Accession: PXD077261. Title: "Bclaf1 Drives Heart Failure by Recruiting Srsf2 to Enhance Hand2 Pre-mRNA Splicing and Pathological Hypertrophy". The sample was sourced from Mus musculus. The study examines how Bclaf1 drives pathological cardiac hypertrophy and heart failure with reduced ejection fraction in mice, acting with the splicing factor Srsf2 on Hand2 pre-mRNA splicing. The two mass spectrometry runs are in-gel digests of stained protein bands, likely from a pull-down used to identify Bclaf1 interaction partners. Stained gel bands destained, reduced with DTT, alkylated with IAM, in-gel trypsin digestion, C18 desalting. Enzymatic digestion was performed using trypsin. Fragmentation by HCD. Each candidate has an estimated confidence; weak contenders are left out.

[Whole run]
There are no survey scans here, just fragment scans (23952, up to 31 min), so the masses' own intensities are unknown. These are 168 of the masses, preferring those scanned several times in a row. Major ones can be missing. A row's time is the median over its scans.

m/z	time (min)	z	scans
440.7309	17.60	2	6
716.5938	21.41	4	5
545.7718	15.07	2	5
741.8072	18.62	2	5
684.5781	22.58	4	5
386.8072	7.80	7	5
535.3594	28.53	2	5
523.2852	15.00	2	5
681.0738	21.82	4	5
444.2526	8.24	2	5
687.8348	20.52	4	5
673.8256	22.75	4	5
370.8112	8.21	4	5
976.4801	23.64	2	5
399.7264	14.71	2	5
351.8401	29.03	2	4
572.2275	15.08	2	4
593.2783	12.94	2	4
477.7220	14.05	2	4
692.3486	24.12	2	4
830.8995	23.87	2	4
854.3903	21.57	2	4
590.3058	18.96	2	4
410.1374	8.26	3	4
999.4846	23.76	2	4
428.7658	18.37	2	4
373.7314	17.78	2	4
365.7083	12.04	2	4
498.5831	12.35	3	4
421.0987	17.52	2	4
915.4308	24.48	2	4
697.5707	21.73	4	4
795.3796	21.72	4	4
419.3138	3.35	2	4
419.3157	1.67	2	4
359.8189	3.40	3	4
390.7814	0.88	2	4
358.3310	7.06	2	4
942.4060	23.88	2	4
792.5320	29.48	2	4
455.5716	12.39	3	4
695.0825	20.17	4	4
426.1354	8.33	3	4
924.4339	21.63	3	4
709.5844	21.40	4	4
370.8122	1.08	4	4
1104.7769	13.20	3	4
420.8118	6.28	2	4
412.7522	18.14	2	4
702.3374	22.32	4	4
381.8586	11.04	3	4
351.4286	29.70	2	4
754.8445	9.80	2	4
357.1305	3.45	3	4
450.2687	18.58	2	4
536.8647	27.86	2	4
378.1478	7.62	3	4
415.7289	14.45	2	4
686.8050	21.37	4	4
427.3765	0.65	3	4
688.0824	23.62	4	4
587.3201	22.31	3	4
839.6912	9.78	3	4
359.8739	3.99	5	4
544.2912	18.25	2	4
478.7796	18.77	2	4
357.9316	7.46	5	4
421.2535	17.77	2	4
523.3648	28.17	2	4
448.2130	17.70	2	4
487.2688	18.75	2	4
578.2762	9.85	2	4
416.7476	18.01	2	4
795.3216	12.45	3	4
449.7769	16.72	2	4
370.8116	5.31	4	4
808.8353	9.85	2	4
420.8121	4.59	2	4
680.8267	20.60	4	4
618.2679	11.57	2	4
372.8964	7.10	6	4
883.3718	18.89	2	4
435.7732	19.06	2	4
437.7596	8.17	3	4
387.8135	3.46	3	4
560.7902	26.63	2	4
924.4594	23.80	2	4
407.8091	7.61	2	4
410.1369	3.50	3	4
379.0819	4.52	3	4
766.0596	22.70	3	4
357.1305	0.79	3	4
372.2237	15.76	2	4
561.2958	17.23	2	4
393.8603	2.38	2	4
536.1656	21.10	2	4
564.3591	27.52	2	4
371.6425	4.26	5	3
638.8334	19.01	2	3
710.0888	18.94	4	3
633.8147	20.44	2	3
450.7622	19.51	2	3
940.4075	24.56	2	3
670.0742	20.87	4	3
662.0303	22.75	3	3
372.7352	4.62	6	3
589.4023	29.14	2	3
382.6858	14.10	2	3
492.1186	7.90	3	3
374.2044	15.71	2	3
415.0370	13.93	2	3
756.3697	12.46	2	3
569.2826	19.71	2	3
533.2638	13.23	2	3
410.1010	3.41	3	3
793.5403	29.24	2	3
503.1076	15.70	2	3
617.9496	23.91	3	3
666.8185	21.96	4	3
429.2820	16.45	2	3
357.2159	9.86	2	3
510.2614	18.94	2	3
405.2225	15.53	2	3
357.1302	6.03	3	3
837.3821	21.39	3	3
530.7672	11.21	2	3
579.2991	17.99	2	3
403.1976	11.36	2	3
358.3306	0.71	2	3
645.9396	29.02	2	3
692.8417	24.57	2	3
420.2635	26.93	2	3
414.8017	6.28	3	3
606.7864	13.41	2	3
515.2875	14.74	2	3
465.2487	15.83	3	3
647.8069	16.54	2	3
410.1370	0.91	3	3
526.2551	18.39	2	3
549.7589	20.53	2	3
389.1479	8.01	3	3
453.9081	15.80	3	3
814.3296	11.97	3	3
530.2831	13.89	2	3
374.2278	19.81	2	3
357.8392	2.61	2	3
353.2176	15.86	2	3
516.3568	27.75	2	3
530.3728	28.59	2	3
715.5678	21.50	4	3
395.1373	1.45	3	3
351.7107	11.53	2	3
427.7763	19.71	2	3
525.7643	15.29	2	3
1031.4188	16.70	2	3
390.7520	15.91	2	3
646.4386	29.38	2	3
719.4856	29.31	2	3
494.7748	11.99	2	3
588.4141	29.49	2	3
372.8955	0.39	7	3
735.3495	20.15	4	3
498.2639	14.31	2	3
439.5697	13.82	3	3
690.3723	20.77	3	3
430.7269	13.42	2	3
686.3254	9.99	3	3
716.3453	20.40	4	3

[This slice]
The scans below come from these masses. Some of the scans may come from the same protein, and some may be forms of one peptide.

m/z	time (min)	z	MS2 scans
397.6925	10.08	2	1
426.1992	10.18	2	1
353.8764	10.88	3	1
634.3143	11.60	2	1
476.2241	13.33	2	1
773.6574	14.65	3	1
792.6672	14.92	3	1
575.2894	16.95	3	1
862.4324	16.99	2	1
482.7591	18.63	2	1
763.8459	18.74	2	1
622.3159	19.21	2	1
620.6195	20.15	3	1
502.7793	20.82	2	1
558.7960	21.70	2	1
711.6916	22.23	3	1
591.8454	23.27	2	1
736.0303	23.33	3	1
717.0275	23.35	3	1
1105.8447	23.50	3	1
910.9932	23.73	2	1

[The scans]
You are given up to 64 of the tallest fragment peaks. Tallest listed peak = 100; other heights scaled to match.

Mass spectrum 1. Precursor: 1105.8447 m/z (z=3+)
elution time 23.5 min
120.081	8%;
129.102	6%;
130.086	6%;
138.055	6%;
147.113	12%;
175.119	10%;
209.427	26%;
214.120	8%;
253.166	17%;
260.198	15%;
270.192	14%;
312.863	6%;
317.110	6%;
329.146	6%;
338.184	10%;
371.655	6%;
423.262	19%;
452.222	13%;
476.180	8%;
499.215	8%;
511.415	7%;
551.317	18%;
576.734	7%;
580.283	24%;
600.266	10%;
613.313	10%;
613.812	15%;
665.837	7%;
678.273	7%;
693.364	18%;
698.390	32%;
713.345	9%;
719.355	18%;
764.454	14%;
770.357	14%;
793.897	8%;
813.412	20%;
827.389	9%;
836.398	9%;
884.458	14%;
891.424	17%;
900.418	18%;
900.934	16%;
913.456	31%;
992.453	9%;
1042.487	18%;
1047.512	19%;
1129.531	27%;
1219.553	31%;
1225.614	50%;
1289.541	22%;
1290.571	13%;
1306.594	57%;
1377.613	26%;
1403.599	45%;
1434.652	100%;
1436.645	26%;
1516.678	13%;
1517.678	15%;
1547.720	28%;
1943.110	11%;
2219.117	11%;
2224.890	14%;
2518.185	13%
Annotated peaks: 175.119 (y1), 338.184 (y2), 452.222 (y3), 580.283 (y4), 693.364 (y5), 913.456 (y7), 1042.487 (y8), 1129.531 (y9), 1289.541 (y10), 1403.599 (y11), 1516.678 (y12), 270.192 (b2), 764.454 (b6), 1225.614 (b10), 613.313 (b10^2), 719.355 (b12^2), 836.398 (b14^2), 900.418 (b15^2), 253.166 (b2-NH3), 827.389 (b14-H2O^2), 891.424 (b15-H2O^2), 120.081 (immonium F), 1517.678 (y12+i)
Best hit: LRPHFLSVC(+57.02)DPDFSQINC(+57.02)SEGYIQNYR
Conf.: 99%
From: Phospholipid phosphatase 3 (Plpp3, Q99JY8)

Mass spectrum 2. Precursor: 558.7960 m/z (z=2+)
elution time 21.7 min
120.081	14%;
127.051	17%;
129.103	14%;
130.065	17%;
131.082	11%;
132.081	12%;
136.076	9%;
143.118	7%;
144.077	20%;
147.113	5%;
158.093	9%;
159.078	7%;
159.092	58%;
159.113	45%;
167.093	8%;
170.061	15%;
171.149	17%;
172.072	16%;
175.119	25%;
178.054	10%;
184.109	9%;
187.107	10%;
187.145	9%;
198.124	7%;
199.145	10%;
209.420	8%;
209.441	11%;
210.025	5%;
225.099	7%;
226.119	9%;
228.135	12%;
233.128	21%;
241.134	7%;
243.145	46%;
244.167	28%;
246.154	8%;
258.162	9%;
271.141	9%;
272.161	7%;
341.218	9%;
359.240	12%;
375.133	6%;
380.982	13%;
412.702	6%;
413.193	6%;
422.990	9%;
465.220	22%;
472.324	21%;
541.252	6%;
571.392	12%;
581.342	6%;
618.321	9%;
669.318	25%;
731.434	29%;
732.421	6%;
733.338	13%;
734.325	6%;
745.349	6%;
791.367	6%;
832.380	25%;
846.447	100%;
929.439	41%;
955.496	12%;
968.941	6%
Annotated peaks: 175.119 (y1), 246.154 (y2), 359.240 (y3), 472.324 (y4), 571.392 (y5), 846.447 (y7), 172.072 (b1), 271.141 (b2), 158.093 (y1-NH3), 144.077 (a1), 243.145 (a2), 375.133 (int. VDC(+57.02))
Best hit: (+57.02)-NVDC(+57.02)VLLAR
Conf.: 85%
From: S-methyl-5'-thioadenosine phosphorylase (Mtap, Q9CQ65)

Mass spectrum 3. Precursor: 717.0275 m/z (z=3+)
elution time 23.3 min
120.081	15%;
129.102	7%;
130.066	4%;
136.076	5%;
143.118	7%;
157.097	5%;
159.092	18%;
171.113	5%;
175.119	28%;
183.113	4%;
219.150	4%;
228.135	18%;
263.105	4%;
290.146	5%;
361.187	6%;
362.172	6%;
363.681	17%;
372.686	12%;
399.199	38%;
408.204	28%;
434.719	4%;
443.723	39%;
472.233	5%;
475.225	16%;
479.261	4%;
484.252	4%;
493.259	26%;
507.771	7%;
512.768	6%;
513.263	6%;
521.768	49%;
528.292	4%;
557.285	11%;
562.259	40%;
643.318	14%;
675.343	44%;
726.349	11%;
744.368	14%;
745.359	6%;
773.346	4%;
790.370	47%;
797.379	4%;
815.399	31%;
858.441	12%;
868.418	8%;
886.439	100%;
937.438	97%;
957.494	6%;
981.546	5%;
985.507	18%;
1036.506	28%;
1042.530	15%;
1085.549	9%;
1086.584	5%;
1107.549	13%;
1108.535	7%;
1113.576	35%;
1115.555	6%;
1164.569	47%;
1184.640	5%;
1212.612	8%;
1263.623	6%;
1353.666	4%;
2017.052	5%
Annotated peaks: 175.119 (y1), 290.146 (y2), 361.187 (y3), 475.225 (y4), 562.259 (y5), 675.343 (y6), 790.370 (y7), 937.438 (y8), 1036.506 (y9), 1107.549 (y10), 1164.569 (y11), 1263.623 (y12), 528.292 (b6), 643.318 (b7), 744.368 (b8), 372.686 (b8^2), 815.399 (b9), 408.204 (b9^2), 886.439 (b10), 443.723 (b10^2), 985.507 (b11), 493.259 (b11^2), 1042.530 (b12), 521.768 (b12^2), 1113.576 (b13), 557.285 (b13^2), 773.346 (y7-NH3), 726.349 (b8-H2O), 363.681 (b8-H2O^2), 399.199 (b9-H2O^2), 868.418 (b10-H2O), 434.719 (b10-H2O^2), 484.252 (b11-H2O^2), 512.768 (b12-H2O^2), 858.441 (a10), 129.102 (int. GV-CO), 143.118 (int. AV-CO), 157.097 (int. GV), 171.113 (int. AV), 228.135 (int. AVG), 263.105 (int. FD), 362.172 (int. VFD), 120.081 (immonium F)
Best hit: RGTGGVDTAAVGAVFDISNADR
Conf.: 99%
From: Creatine kinase M-type (Ckm, P07310)

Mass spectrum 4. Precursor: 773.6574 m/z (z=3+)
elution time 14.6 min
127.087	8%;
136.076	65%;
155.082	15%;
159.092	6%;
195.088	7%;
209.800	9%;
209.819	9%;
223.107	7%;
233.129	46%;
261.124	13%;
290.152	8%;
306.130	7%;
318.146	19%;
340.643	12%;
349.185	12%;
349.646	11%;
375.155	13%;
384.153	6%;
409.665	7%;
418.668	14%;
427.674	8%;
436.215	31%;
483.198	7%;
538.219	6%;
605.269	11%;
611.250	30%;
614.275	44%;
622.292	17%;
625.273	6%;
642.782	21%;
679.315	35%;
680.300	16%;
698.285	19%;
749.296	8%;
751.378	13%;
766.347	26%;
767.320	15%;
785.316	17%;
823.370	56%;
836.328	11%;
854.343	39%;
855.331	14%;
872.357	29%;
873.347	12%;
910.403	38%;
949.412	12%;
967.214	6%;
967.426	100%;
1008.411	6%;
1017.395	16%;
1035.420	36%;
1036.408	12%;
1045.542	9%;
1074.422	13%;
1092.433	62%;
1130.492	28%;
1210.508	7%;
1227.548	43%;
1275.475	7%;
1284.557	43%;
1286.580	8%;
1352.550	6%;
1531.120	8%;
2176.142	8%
Annotated peaks: 349.185 (y3), 436.215 (y4), 622.292 (y5), 679.315 (y6), 766.347 (y7), 823.370 (y8), 910.403 (y9), 967.426 (y10), 1130.492 (y11), 1227.548 (y12), 614.275 (y12^2), 1284.557 (y13), 642.782 (y13^2), 195.088 (b2), 483.198 (b6), 611.250 (b7), 306.130 (b7^2), 698.285 (b8), 349.646 (b8^2), 785.316 (b9), 872.357 (b10), 1035.420 (b11), 1092.433 (b12), 1352.550 (b14), 605.269 (y5-NH3), 949.412 (y10-H2O), 1210.508 (y12-NH3), 340.643 (b8-H2O^2), 384.153 (b9-H2O^2), 854.343 (b10-H2O), 855.331 (b10-NH3), 427.674 (b10-H2O^2), 1017.395 (b11-H2O), 1074.422 (b12-H2O), 127.087 (int. GP-CO), 155.082 (int. GP), 233.129 (int. PY-CO), 261.124 (int. PY), 318.146 (int. YGP), 136.076 (immonium Y), 159.092 (immonium W)
Best hit: HGSGSGQSSSYGPYGSGSGWSSSR
Conf.: 99%
From: Hornerin (HRNR, Q86YZ3, Homo sapiens), a common contaminant

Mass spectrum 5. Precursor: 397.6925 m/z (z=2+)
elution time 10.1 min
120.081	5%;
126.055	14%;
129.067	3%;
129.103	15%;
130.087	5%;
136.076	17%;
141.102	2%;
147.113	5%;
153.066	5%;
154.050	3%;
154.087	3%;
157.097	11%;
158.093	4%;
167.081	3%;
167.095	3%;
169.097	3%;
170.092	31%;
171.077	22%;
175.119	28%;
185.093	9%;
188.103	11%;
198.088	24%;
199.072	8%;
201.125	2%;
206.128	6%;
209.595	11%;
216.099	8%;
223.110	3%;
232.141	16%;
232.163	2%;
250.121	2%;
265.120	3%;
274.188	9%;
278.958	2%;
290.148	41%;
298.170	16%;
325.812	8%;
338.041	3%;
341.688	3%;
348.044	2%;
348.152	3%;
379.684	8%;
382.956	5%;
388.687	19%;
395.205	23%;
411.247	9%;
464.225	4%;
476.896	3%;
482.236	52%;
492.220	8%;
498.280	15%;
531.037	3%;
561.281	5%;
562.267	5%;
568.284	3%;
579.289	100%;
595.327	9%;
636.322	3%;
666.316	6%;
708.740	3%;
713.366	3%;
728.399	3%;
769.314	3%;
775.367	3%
Annotated peaks: 175.119 (y1), 232.141 (y2), 395.205 (y3), 482.236 (y4), 579.289 (y5), 290.148 (y5^2), 666.316 (y6), 216.099 (b2), 158.093 (y1-NH3), 464.225 (y4-H2O), 561.281 (y5-H2O), 562.267 (y5-NH3), 198.088 (b2-H2O), 199.072 (b2-NH3), 188.103 (a2), 388.687 (p-H2O^2), 157.097 (int. SP-CO), 167.081 (int. SP-H2O), 185.093 (int. SP), 136.076 (immonium Y)
Best hit: QSPSYGR
Conf.: 99%
From: Hornerin (HRNR, Q86YZ3, Homo sapiens), a common contaminant

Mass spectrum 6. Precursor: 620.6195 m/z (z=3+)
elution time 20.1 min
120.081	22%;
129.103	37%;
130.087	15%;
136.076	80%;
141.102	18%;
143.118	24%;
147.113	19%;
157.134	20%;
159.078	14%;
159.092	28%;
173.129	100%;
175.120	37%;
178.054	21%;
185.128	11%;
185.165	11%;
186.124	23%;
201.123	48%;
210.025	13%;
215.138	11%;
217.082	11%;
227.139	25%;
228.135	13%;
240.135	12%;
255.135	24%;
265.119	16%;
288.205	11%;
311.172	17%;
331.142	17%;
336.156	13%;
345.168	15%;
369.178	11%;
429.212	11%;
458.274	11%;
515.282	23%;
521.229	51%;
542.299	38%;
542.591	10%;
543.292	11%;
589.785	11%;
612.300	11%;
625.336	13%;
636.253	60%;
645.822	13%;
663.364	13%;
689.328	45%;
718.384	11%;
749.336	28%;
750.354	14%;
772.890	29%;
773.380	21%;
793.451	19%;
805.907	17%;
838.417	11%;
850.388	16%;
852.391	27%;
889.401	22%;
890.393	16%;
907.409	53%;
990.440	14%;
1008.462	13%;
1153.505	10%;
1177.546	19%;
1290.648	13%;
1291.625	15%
Annotated peaks: 175.120 (y1), 521.229 (y3), 636.253 (y4), 749.336 (y5), 850.388 (y6), 907.409 (y7), 1008.462 (y8), 186.124 (b2), 429.212 (b4), 542.299 (b5), 689.328 (b6), 345.168 (b6^2), 852.391 (b7), 889.401 (y7-H2O), 890.393 (y7-NH3), 990.440 (y8-H2O), 1153.505 (y9-H2O), 240.135 (b3-NH3), 159.078 (int. TG), 215.138 (int. TL), 265.119 (int. YT), 136.076 (immonium Y), 159.092 (immonium W)
Best hit: KGAD(+57.02)IM(+15.99)YTGTLDC(+57.02)WR
Conf.: 60%
Could also be: (+57.02)-KGADIM(+15.99)YTGTLDC(+57.02)WR (confidence 10%)
From: ADP/ATP translocase 1 (Slc25a4, P48962), if the peptide is right

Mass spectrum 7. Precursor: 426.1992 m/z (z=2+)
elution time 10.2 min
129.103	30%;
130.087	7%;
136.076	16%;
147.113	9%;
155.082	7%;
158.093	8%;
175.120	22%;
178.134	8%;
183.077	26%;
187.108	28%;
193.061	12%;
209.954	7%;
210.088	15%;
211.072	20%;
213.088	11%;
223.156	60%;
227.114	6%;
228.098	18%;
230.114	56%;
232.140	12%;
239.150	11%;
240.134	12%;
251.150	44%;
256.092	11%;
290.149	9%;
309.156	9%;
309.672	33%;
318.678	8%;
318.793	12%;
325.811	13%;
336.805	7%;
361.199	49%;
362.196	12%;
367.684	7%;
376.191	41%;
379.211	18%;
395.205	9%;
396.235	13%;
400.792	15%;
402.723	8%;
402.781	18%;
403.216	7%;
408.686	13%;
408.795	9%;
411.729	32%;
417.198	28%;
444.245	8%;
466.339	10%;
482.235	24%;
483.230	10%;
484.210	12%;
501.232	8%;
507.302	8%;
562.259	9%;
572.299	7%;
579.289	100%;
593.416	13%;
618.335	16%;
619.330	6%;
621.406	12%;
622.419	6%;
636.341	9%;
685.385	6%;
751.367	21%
Against scan 5, the neutral mass is about 57.01 Da heavier. The peaks in common include scan 5's y1, y2, y3, y4, y5 and y5^2.
Annotated peaks: 175.120 (y1), 232.140 (y2), 395.205 (y3), 482.235 (y4), 579.289 (y5), 290.149 (y5^2), 562.259 (y5-NH3), 256.092 (b3-NH3), 158.093 (a2), 417.198 (p-H2O^2), 136.076 (immonium Y)
Best hit: GQSPSYGR
Conf.: 90%
From: Hornerin (HRNR, Q86YZ3, Homo sapiens), a common contaminant

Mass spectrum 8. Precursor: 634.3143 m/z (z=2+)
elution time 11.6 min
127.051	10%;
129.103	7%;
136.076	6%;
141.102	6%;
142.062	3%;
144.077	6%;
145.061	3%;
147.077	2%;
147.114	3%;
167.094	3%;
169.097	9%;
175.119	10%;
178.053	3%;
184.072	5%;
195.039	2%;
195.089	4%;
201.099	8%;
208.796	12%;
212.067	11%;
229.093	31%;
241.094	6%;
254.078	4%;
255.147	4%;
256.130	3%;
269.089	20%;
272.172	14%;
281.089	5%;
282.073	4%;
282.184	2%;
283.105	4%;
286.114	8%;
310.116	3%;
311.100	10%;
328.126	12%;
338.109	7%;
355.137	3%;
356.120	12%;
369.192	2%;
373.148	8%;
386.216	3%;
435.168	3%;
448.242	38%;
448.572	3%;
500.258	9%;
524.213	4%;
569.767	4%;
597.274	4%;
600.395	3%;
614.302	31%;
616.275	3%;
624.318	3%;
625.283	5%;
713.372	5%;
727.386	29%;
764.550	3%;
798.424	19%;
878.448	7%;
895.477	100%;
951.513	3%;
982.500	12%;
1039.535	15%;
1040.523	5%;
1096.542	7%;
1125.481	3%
Annotated peaks: 175.119 (y1), 272.172 (y2), 386.216 (y3), 500.258 (y4), 614.302 (y5), 727.386 (y6), 798.424 (y7), 895.477 (y8), 448.242 (y8^2), 982.500 (y9), 1039.535 (y10), 229.093 (b2), 286.114 (b3), 373.148 (b4), 255.147 (y2-NH3), 369.192 (y3-NH3), 597.274 (y5-NH3), 878.448 (y8-NH3), 212.067 (b2-NH3), 269.089 (b3-NH3), 355.137 (b4-H2O), 356.120 (b4-NH3), 524.213 (b6-NH3), 144.077 (a1), 201.099 (a2), 127.051 (int. GS-H2O), 141.102 (int. PA-CO), 145.061 (int. GS), 169.097 (int. PA), 256.130 (int. SPA), 282.184 (int. PAL)
Best hit: (+57.02)-NGGSPALNNNPR
Conf.: 65%
From: Phospholipid phosphatase 3 (Plpp3, Q99JY8), if the peptide is right

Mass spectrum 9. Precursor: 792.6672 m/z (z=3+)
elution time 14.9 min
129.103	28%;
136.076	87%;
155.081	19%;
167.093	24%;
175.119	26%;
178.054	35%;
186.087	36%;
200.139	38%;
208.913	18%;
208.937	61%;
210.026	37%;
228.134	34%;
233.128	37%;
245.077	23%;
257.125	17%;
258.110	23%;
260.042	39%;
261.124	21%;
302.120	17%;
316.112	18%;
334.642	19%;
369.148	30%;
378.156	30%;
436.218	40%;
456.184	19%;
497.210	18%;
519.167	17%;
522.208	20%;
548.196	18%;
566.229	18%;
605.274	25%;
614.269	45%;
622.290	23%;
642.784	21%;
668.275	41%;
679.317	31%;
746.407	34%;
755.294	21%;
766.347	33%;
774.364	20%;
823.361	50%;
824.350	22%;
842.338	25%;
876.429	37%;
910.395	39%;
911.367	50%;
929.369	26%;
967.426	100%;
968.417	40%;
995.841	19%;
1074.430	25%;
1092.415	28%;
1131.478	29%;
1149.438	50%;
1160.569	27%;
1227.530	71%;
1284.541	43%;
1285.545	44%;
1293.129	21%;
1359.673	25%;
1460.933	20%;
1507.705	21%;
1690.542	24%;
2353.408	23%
Annotated peaks: 175.119 (y1), 436.218 (y4), 622.290 (y5), 679.317 (y6), 766.347 (y7), 823.361 (y8), 910.395 (y9), 967.426 (y10), 1227.530 (y12), 614.269 (y12^2), 1284.541 (y13), 642.784 (y13^2), 668.275 (b7), 334.642 (b7^2), 755.294 (b8), 378.156 (b8^2), 842.338 (b9), 929.369 (b10), 1092.415 (b11), 1149.438 (b12), 605.274 (y5-NH3), 522.208 (b6-H2O), 369.148 (b8-H2O^2), 911.367 (b10-H2O), 456.184 (b10-H2O^2), 1074.430 (b11-H2O), 566.229 (b12-H2O^2), 167.093 (a1), 155.081 (int. GP), 186.087 (int. GQ), 233.128 (int. PY-CO), 261.124 (int. PY), 136.076 (immonium Y), 1285.545 (y13+i)
Best hit: H(+57.02)GSGSGQSSSYGPYGSGSGWSSSR
Conf.: 45%
Could also be: (+57.02)-HGSGSGQSSSYGPYGSGSGWSSSR (confidence 20%)
From: Hornerin (HRNR, Q86YZ3, Homo sapiens), a common contaminant, if the peptide is right

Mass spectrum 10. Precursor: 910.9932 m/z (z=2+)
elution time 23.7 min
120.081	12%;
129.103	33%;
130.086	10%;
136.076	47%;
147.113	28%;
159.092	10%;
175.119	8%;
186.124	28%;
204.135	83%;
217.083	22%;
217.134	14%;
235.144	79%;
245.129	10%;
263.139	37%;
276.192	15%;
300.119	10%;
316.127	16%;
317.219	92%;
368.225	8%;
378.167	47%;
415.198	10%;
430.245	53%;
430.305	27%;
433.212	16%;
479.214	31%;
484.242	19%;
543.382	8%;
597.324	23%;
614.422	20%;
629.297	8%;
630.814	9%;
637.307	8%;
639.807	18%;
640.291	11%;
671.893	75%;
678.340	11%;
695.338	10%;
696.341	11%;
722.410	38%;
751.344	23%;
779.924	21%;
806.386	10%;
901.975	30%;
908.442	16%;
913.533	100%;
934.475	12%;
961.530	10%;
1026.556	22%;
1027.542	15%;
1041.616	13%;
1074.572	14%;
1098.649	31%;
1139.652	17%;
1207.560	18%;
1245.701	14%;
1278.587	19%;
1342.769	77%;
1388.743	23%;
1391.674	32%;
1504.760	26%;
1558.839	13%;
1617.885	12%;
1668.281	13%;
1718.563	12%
Annotated peaks: 147.113 (y1), 204.135 (y2), 317.219 (y3), 430.305 (y4), 543.382 (y5), 614.422 (y6), 913.533 (y9), 1041.616 (y10), 1098.649 (y11), 1245.701 (y12), 1342.769 (y13), 671.893 (y13^2), 722.410 (y14^2), 1558.839 (y15), 779.924 (y15^2), 263.139 (b2), 378.167 (b3), 479.214 (b4), 908.442 (b8), 1207.560 (b11), 1278.587 (b12), 639.807 (b12^2), 1391.674 (b13), 696.341 (b13^2), 1504.760 (b14), 129.103 (y1-H2O), 130.086 (y1-NH3), 186.124 (y2-H2O), 245.129 (b2-H2O), 235.144 (a2), 901.975 (p-H2O^2), 217.083 (int. DT), 300.119 (int. PSD), 430.245 (int. PFGK), 484.242 (int. PSDAL), 597.324 (int. PSDALI), 120.081 (immonium F), 136.076 (immonium Y)
Best hit: YVDTPFGKPSDALILGK
Conf.: 99%
From: S-methyl-5'-thioadenosine phosphorylase (Mtap, Q9CQ65)

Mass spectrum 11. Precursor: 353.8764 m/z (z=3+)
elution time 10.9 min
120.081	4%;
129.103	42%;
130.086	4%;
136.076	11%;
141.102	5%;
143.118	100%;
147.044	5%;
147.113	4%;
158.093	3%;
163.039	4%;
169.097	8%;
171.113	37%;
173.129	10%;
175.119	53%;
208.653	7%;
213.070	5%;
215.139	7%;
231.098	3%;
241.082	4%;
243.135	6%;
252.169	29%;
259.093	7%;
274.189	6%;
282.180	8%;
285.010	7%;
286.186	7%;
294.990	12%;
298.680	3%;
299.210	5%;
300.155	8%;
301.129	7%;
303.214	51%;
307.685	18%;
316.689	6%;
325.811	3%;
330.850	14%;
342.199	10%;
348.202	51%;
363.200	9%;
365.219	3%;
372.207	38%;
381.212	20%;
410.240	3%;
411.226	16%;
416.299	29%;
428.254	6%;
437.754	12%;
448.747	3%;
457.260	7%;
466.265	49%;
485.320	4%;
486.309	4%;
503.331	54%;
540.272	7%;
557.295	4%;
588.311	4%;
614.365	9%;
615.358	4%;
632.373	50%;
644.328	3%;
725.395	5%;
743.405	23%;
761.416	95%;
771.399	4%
Annotated peaks: 175.119 (y1), 303.214 (y2), 416.299 (y3), 208.653 (y3^2), 503.331 (y4), 252.169 (y4^2), 632.373 (y5), 316.689 (y5^2), 761.416 (y6), 381.212 (y6^2), 437.754 (y7^2), 466.265 (y8^2), 299.210 (b3), 428.254 (b4), 557.295 (b5), 644.328 (b6), 158.093 (y1-NH3), 286.186 (y2-NH3), 485.320 (y4-H2O), 486.309 (y4-NH3), 614.365 (y5-H2O), 307.685 (y5-H2O^2), 743.405 (y6-H2O), 372.207 (y6-H2O^2), 457.260 (y8-H2O^2), 169.097 (b2-NH3), 282.180 (b3-NH3), 141.102 (b3-H2O^2), 410.240 (b4-H2O), 411.226 (b4-NH3), 540.272 (b5-NH3), 348.202 (p-NH3^3), 143.118 (int. GI-CO), 171.113 (int. GI), 215.139 (int. IE-CO), 231.098 (int. EE-CO), 241.082 (int. EE-H2O), 243.135 (int. IE), 259.093 (int. EE), 300.155 (int. GIE)
Best hit: KGIEESLKR
Conf.: 99%
From: Hydroxyacyl-coenzyme A dehydrogenase, mitochondrial (Hadh, Q61425)

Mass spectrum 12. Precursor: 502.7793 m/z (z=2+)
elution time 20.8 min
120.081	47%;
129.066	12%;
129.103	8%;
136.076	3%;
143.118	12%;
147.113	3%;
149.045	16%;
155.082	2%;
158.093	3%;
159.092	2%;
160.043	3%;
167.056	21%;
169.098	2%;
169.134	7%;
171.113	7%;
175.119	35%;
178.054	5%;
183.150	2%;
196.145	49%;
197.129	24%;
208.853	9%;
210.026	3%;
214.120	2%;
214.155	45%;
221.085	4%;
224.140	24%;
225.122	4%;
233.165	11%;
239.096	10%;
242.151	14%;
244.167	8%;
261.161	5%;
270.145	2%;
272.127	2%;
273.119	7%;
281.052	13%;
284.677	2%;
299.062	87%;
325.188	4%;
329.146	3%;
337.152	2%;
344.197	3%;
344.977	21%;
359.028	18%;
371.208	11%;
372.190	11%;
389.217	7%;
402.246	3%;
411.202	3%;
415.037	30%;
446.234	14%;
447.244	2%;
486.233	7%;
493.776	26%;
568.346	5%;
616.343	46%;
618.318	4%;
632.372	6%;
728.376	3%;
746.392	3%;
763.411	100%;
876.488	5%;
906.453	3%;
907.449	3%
Annotated peaks: 175.119 (y1), 446.234 (y4), 763.411 (y7), 876.488 (y8), 242.151 (b2), 389.217 (b3), 616.343 (b6), 158.093 (y1-NH3), 273.119 (y2-NH3), 486.233 (y5-NH3), 746.392 (y7-NH3), 224.140 (b2-H2O), 225.122 (b2-NH3), 371.208 (b3-H2O), 372.190 (b3-NH3), 214.155 (a2), 493.776 (p-H2O^2), 143.118 (int. LG-CO), 171.113 (int. LG), 214.120 (int. GGV), 233.165 (int. IF-CO), 261.161 (int. IF), 329.146 (int. GGVD), 120.081 (immonium F)
Best hit: QIFLGGVDR
Conf.: 99%
From: ADP/ATP translocase 1 (Slc25a4, P48962)

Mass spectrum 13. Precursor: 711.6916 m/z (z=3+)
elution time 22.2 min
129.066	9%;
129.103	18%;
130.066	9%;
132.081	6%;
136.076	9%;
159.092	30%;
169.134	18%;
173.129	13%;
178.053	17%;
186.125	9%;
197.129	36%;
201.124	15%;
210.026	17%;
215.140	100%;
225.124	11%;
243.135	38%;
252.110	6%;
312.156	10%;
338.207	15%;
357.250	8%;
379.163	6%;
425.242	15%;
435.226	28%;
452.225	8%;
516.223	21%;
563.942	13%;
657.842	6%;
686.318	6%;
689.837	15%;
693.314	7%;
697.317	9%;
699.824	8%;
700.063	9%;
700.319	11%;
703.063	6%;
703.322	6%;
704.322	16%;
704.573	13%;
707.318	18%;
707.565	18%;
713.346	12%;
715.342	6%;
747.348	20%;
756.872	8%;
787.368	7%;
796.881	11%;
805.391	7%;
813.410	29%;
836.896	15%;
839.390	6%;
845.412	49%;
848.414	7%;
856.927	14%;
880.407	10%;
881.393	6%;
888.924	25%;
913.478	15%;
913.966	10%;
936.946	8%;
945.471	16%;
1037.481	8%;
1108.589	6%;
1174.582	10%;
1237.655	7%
Annotated peaks: 379.163 (y3), 516.223 (y4), 1037.481 (y8), 689.837 (y11^2), 747.348 (y12^2), 796.881 (y13^2), 845.412 (y14^2), 888.924 (y15^2), 945.471 (y16^2), 243.135 (b2), 201.124 (y2-CH4SO), 452.225 (y4-CH4SO), 703.322 (y6-CH4SO), 657.842 (y11-CH4SO^2), 813.410 (y14-CH4SO^2), 836.896 (y14-NH3^2), 856.927 (y15-CH4SO^2), 880.407 (y15-NH3^2), 936.946 (y16-NH3^2), 225.124 (b2-H2O), 338.207 (b3-H2O), 425.242 (b4-H2O), 215.140 (a2), 169.134 (int. PV-CO), 197.129 (int. PV), 252.110 (int. NH), 312.156 (int. PVD), 704.322 (y6-CH4SO+i)
Best hit: EILSPVDIIDRNNHHNM(+15.99)V selected as M+1
Conf.: 99%
From: Phospholipid phosphatase 3 (Plpp3, Q99JY8)

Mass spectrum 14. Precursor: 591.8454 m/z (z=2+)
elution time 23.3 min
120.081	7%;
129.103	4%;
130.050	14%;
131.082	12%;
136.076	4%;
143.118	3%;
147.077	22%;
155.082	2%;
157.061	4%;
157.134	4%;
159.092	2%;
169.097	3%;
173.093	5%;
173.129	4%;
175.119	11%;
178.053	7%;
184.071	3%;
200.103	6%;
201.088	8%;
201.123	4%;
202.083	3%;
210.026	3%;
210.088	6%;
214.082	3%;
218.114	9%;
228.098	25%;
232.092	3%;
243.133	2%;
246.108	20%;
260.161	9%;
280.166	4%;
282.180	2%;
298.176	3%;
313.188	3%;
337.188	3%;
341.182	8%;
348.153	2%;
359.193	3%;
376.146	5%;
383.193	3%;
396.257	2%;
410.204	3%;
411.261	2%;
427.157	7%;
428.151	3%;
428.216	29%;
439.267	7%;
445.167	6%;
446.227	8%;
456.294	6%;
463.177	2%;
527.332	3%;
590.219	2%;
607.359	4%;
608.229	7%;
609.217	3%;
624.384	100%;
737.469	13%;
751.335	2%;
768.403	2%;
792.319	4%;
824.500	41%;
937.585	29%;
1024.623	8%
Annotated peaks: 175.119 (y1), 456.294 (y4), 527.332 (y5), 624.384 (y6), 737.469 (y7), 824.500 (y8), 937.585 (y9), 1024.623 (y10), 246.108 (b2), 359.193 (b3), 446.227 (b4), 439.267 (y4-NH3), 607.359 (y6-NH3), 228.098 (b2-H2O), 341.182 (b3-H2O), 428.216 (b4-H2O), 131.082 (a1), 218.114 (a2), 169.097 (int. PA), 173.129 (int. SL-CO), 201.123 (int. SL), 280.166 (int. SLP-H2O), 282.180 (int. LPA), 298.176 (int. SLP), 337.188 (int. PAPA), 411.261 (int. LSLP)
Best hit: (+57.02)-TSLSLPAPAIR
Conf.: 85%
From: Phospholipid phosphatase 3 (Plpp3, Q99JY8)

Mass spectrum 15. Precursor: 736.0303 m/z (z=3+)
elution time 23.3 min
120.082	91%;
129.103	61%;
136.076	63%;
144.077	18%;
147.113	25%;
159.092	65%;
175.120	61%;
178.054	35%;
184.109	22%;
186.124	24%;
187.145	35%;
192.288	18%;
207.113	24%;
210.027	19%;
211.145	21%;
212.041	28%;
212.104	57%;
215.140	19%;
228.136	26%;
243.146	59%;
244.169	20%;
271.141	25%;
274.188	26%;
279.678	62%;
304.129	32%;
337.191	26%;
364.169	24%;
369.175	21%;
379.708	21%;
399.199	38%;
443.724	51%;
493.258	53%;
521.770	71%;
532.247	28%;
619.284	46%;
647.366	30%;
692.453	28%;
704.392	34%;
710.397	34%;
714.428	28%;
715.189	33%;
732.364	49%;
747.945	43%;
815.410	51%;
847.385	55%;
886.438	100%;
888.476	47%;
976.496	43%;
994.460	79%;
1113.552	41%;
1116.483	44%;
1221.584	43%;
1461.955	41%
Against scan 3, the neutral mass is about 57.01 Da heavier. The peaks in common include that scan's b9, b10, b10^2, b11^2, b12^2, b13 and y1. Moved by the same mass: that scan's y4 to 532.247, y6 to 732.364, y7 to 847.385, y8 to 994.460, y11 to 1221.584.
Annotated peaks: 175.120 (y1), 532.247 (y4), 619.284 (y5), 732.364 (y6), 847.385 (y7), 994.460 (y8), 1221.584 (y11), 815.410 (b9), 886.438 (b10), 443.724 (b10^2), 493.258 (b11^2), 521.770 (b12^2), 1113.552 (b13), 364.169 (b8-NH3^2), 399.199 (b9-H2O^2), 228.136 (int. AVG), 120.082 (immonium F)
Best hit: RGTGGVDTAAVGAVFDISNAD(+57.02)R
Conf.: 70%
From: Creatine kinase M-type (Ckm, P07310), if the peptide is right

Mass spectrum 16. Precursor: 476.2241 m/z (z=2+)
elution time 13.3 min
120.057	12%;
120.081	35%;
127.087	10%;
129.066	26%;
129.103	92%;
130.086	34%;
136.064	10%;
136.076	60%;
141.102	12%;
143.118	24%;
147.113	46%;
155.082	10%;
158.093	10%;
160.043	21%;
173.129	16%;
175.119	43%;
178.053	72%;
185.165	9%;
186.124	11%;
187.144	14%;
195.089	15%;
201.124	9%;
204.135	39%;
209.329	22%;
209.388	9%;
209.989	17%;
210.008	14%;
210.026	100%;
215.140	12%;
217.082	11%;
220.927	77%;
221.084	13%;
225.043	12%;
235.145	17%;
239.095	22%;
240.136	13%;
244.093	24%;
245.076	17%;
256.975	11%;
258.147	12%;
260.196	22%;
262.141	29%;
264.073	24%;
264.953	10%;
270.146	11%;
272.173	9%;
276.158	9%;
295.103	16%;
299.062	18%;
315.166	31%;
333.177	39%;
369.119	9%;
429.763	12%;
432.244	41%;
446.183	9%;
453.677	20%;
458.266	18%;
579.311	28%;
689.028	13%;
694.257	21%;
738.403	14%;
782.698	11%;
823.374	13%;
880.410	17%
Annotated peaks: 147.113 (y1), 333.177 (y2), 432.244 (y3), 579.311 (y4), 823.374 (y6), 880.410 (y7), 129.066 (b2), 244.093 (b3), 129.103 (y1-H2O), 130.086 (y1-NH3), 315.166 (y2-H2O), 120.081 (immonium F)
Best hit: AGDEFVE(+57.02)K
Conf.: 75%
From: Hydroxyacyl-coenzyme A dehydrogenase, mitochondrial (Hadh, Q61425), if the peptide is right

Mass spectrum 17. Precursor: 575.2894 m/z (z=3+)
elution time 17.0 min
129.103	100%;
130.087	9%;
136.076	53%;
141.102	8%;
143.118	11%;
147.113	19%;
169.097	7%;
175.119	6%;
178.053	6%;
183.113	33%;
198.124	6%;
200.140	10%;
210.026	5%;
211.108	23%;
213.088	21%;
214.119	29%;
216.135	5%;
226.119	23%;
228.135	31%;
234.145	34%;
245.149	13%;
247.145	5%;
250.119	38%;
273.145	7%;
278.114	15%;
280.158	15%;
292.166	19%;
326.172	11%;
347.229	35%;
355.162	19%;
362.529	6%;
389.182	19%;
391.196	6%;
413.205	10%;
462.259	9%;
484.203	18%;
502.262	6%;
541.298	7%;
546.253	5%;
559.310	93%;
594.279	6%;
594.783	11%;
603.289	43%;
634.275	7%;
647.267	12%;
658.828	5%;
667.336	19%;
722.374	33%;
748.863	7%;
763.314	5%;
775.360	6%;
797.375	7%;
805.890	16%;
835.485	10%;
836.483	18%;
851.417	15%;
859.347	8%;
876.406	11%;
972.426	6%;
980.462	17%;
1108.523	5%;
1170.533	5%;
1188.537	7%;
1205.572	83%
Annotated peaks: 147.113 (y1), 234.145 (y2), 347.229 (y3), 462.259 (y4), 559.310 (y5), 280.158 (y5^2), 722.374 (y6), 851.417 (y7), 980.462 (y8), 1108.523 (y9), 1205.572 (y10), 603.289 (y10^2), 667.336 (y11^2), 748.863 (y12^2), 805.890 (y13^2), 228.135 (b2), 391.196 (b3), 129.103 (y1-H2O), 130.087 (y1-NH3), 216.135 (y2-H2O), 541.298 (y5-H2O), 546.253 (y9-NH3^2), 1188.537 (y10-NH3), 594.279 (y10-H2O^2), 658.828 (y11-NH3^2), 797.375 (y13-NH3^2), 211.108 (b2-NH3), 502.262 (b4-NH3), 200.140 (a2), 198.124 (int. PQ-CO), 213.088 (int. PD), 226.119 (int. PQ), 250.119 (int. NY-CO), 278.114 (int. NY), 292.166 (int. YK), 326.172 (int. PDL), 355.162 (int. PQE), 413.205 (int. PDLS), 484.203 (int. PQEE), 647.267 (int. PQEEY), 136.076 (immonium Y)
Best hit: LNYKPQEEYPDLSK
Conf.: 99%
From: Creatine kinase M-type (Ckm, P07310)

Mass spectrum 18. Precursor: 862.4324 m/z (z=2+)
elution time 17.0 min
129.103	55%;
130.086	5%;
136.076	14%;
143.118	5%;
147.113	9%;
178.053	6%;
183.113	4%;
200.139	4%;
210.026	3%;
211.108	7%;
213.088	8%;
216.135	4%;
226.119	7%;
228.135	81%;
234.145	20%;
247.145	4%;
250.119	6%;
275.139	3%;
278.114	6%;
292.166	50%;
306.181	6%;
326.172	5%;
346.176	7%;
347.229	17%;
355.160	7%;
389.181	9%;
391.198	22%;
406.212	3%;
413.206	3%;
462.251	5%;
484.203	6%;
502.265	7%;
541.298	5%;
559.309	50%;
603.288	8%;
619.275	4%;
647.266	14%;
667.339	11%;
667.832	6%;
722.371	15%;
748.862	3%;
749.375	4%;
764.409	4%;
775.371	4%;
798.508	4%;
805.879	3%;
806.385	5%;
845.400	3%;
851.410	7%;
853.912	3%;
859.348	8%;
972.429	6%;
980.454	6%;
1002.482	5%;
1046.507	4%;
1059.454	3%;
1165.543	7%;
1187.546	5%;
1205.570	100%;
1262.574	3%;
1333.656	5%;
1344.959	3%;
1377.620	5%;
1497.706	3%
Same neutral mass as scan 17, in a different charge state and at about the same time. Shared peaks include scan 17's y6, y7, y8, y10, y10^2, y11^2, y12^2 and y13^2.
Annotated peaks: 147.113 (y1), 234.145 (y2), 347.229 (y3), 462.251 (y4), 559.309 (y5), 722.371 (y6), 851.410 (y7), 980.454 (y8), 1205.570 (y10), 603.288 (y10^2), 1333.656 (y11), 667.339 (y11^2), 748.862 (y12^2), 805.879 (y13^2), 228.135 (b2), 391.198 (b3), 1002.482 (b8), 1165.543 (b9), 1377.620 (b11), 129.103 (y1-H2O), 130.086 (y1-NH3), 216.135 (y2-H2O), 541.298 (y5-H2O), 1187.546 (y10-H2O), 211.108 (b2-NH3), 502.265 (b4-NH3), 200.139 (a2), 853.912 (p-NH3^2), 213.088 (int. PD), 226.119 (int. PQ), 250.119 (int. NY-CO), 278.114 (int. NY), 292.166 (int. YK), 326.172 (int. PDL), 355.160 (int. PQE), 413.206 (int. PDLS), 484.203 (int. PQEE), 647.266 (int. PQEEY), 136.076 (immonium Y), 806.385 (y13^2+i)
Best hit: LNYKPQEEYPDLSK
Conf.: 99%
From: Creatine kinase M-type (Ckm, P07310)

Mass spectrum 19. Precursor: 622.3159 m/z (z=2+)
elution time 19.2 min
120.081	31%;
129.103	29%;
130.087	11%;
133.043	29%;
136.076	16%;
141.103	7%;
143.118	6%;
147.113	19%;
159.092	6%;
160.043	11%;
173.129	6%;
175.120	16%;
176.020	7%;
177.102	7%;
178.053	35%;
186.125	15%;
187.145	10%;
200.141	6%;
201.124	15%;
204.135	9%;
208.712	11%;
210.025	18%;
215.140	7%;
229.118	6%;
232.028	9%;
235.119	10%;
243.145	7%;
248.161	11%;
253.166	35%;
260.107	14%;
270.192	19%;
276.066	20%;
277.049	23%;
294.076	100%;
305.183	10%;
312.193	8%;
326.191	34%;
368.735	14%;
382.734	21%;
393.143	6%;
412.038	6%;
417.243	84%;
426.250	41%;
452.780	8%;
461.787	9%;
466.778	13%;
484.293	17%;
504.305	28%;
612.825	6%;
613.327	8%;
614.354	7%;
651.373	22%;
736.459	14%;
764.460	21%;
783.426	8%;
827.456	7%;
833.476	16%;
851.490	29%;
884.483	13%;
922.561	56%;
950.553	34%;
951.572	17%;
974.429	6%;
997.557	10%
Annotated peaks: 294.076 (y2), 393.143 (y3), 974.429 (y8), 270.192 (b2), 504.305 (b4), 651.373 (b5), 326.191 (b5^2), 764.460 (b6), 382.734 (b6^2), 851.490 (b7), 426.250 (b7^2), 950.553 (b8), 276.066 (y2-H2O), 253.166 (b2-NH3), 833.476 (b7-H2O), 417.243 (b7-H2O^2), 466.778 (b8-H2O^2), 736.459 (a6), 922.561 (a8), 173.129 (int. LS-CO), 201.124 (int. LS), 235.119 (int. PH), 260.107 (int. VC(+57.02)), 120.081 (immonium F), 133.043 (immonium C(cam))
Best hit: LRPHFLSVC(+57.02)D
Conf.: 99%
From: Phospholipid phosphatase 3 (Plpp3, Q99JY8)

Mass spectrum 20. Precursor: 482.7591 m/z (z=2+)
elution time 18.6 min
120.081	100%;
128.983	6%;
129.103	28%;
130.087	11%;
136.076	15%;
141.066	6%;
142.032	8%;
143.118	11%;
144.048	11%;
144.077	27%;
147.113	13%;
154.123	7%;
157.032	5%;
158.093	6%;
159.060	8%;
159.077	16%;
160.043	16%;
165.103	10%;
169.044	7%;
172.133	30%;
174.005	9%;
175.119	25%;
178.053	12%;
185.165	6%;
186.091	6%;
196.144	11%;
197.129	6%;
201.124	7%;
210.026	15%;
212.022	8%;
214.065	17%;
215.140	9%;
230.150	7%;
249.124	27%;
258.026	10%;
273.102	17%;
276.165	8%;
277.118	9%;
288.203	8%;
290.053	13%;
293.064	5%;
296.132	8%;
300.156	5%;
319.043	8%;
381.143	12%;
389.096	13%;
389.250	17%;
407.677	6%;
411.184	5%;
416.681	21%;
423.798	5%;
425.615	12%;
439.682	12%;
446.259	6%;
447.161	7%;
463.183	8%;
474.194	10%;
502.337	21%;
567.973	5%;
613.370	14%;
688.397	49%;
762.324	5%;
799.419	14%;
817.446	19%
Annotated peaks: 175.119 (y1), 276.165 (y2), 389.250 (y3), 502.337 (y4), 688.397 (y5), 817.446 (y6), 277.118 (b2), 463.183 (b3), 158.093 (y1-NH3), 799.419 (y6-H2O), 249.124 (a2), 120.081 (immonium F)
Best hit: FEE(+57.02)ILTR
Conf.: 90%
From: Creatine kinase M-type (Ckm, P07310)

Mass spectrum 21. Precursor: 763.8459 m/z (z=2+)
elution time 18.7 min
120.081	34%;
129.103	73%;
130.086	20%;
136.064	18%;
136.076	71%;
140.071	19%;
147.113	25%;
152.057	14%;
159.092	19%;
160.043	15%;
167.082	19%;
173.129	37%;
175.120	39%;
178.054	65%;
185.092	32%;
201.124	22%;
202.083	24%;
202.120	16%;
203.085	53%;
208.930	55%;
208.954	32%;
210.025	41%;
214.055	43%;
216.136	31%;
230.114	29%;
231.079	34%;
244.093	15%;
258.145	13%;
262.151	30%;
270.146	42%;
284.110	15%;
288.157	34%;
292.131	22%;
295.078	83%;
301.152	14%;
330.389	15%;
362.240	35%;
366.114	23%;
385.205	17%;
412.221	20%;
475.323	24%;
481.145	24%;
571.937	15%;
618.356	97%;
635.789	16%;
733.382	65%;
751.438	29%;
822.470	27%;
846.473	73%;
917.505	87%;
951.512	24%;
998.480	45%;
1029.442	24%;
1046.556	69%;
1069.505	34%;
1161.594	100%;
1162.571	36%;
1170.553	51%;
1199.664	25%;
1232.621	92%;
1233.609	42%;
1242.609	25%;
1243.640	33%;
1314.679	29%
Annotated peaks: 175.120 (y1), 262.151 (y2), 618.356 (y6), 733.382 (y7), 846.473 (y8), 917.505 (y9), 1046.556 (y10), 1161.594 (y11), 1232.621 (y12), 295.078 (b2), 366.114 (b3), 481.145 (b4), 231.079 (b2-CH4SO), 258.145 (int. SGL)
Best hit: M(+15.99)M(+15.99)ADEALDSGLVSR
Conf.: 99%
From: Delta(3,5)-Delta(2,4)-dienoyl-CoA isomerase, mitochondrial (Ech1, O35459)

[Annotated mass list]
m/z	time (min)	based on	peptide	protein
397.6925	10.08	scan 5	QSPSYGR	HRNR of Homo sapiens, a contaminant
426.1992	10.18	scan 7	GQSPSYGR	HRNR of Homo sapiens, a contaminant
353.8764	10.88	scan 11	KGIEESLKR	Hadh
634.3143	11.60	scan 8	(+57.02)-NGGSPALNNNPR (uncertain)	Plpp3, if the peptide is right
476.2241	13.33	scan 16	AGDEFVE(+57.02)K (uncertain)	Hadh, if the peptide is right
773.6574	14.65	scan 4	HGSGSGQSSSYGPYGSGSGWSSSR	HRNR of Homo sapiens, a contaminant
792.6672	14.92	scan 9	H(+57.02)GSGSGQSSSYGPYGSGSGWSSSR (only a guess)	HRNR of Homo sapiens, a contaminant, if the peptide is right
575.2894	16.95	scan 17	LNYKPQEEYPDLSK	Ckm
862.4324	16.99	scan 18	LNYKPQEEYPDLSK	Ckm
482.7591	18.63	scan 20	FEE(+57.02)ILTR	Ckm
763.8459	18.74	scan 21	M(+15.99)M(+15.99)ADEALDSGLVSR	Ech1
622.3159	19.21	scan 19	LRPHFLSVC(+57.02)D	Plpp3
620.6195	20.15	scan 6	KGAD(+57.02)IM(+15.99)YTGTLDC(+57.02)WR (uncertain)	Slc25a4, if the peptide is right
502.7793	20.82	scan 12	QIFLGGVDR	Slc25a4
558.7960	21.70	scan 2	(+57.02)-NVDC(+57.02)VLLAR	Mtap
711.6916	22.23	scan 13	EILSPVDIIDRNNHHNM(+15.99)V selected as M+1	Plpp3
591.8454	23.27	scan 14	(+57.02)-TSLSLPAPAIR	Plpp3
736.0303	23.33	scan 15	RGTGGVDTAAVGAVFDISNAD(+57.02)R (uncertain)	Ckm, if the peptide is right
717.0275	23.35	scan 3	RGTGGVDTAAVGAVFDISNADR	Ckm
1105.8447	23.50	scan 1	LRPHFLSVC(+57.02)DPDFSQINC(+57.02)SEGYIQNYR	Plpp3
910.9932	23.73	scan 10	YVDTPFGKPSDALILGK	Mtap

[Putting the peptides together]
- Scans 1, 13, 14 and 19: 4 peptides of Phospholipid phosphatase 3 (Plpp3, Q99JY8). These scans cover residues 155-181, 283-293 and 295-312 of its 312 residues. Scan 8 may belong here too.
- Scans 2 and 10: 2 peptides of S-methyl-5'-thioadenosine phosphorylase (Mtap, Q9CQ65). These scans cover residues 33-49 and 52-60 of its 283 residues.
- Scans 3, 17, 18 and 20: 3 peptides of Creatine kinase M-type (Ckm, P07310). These scans cover residues 12-25, 308-314 and 320-341 of its 381 residues. Scan 15 may belong here too.
- Scans 4, 5 and 7: 3 peptides of Hornerin (HRNR, Q86YZ3, Homo sapiens), a common contaminant. These scans cover residues 901-908 and 1954-1977 of its 2850 residues. Scan 9 may belong here too.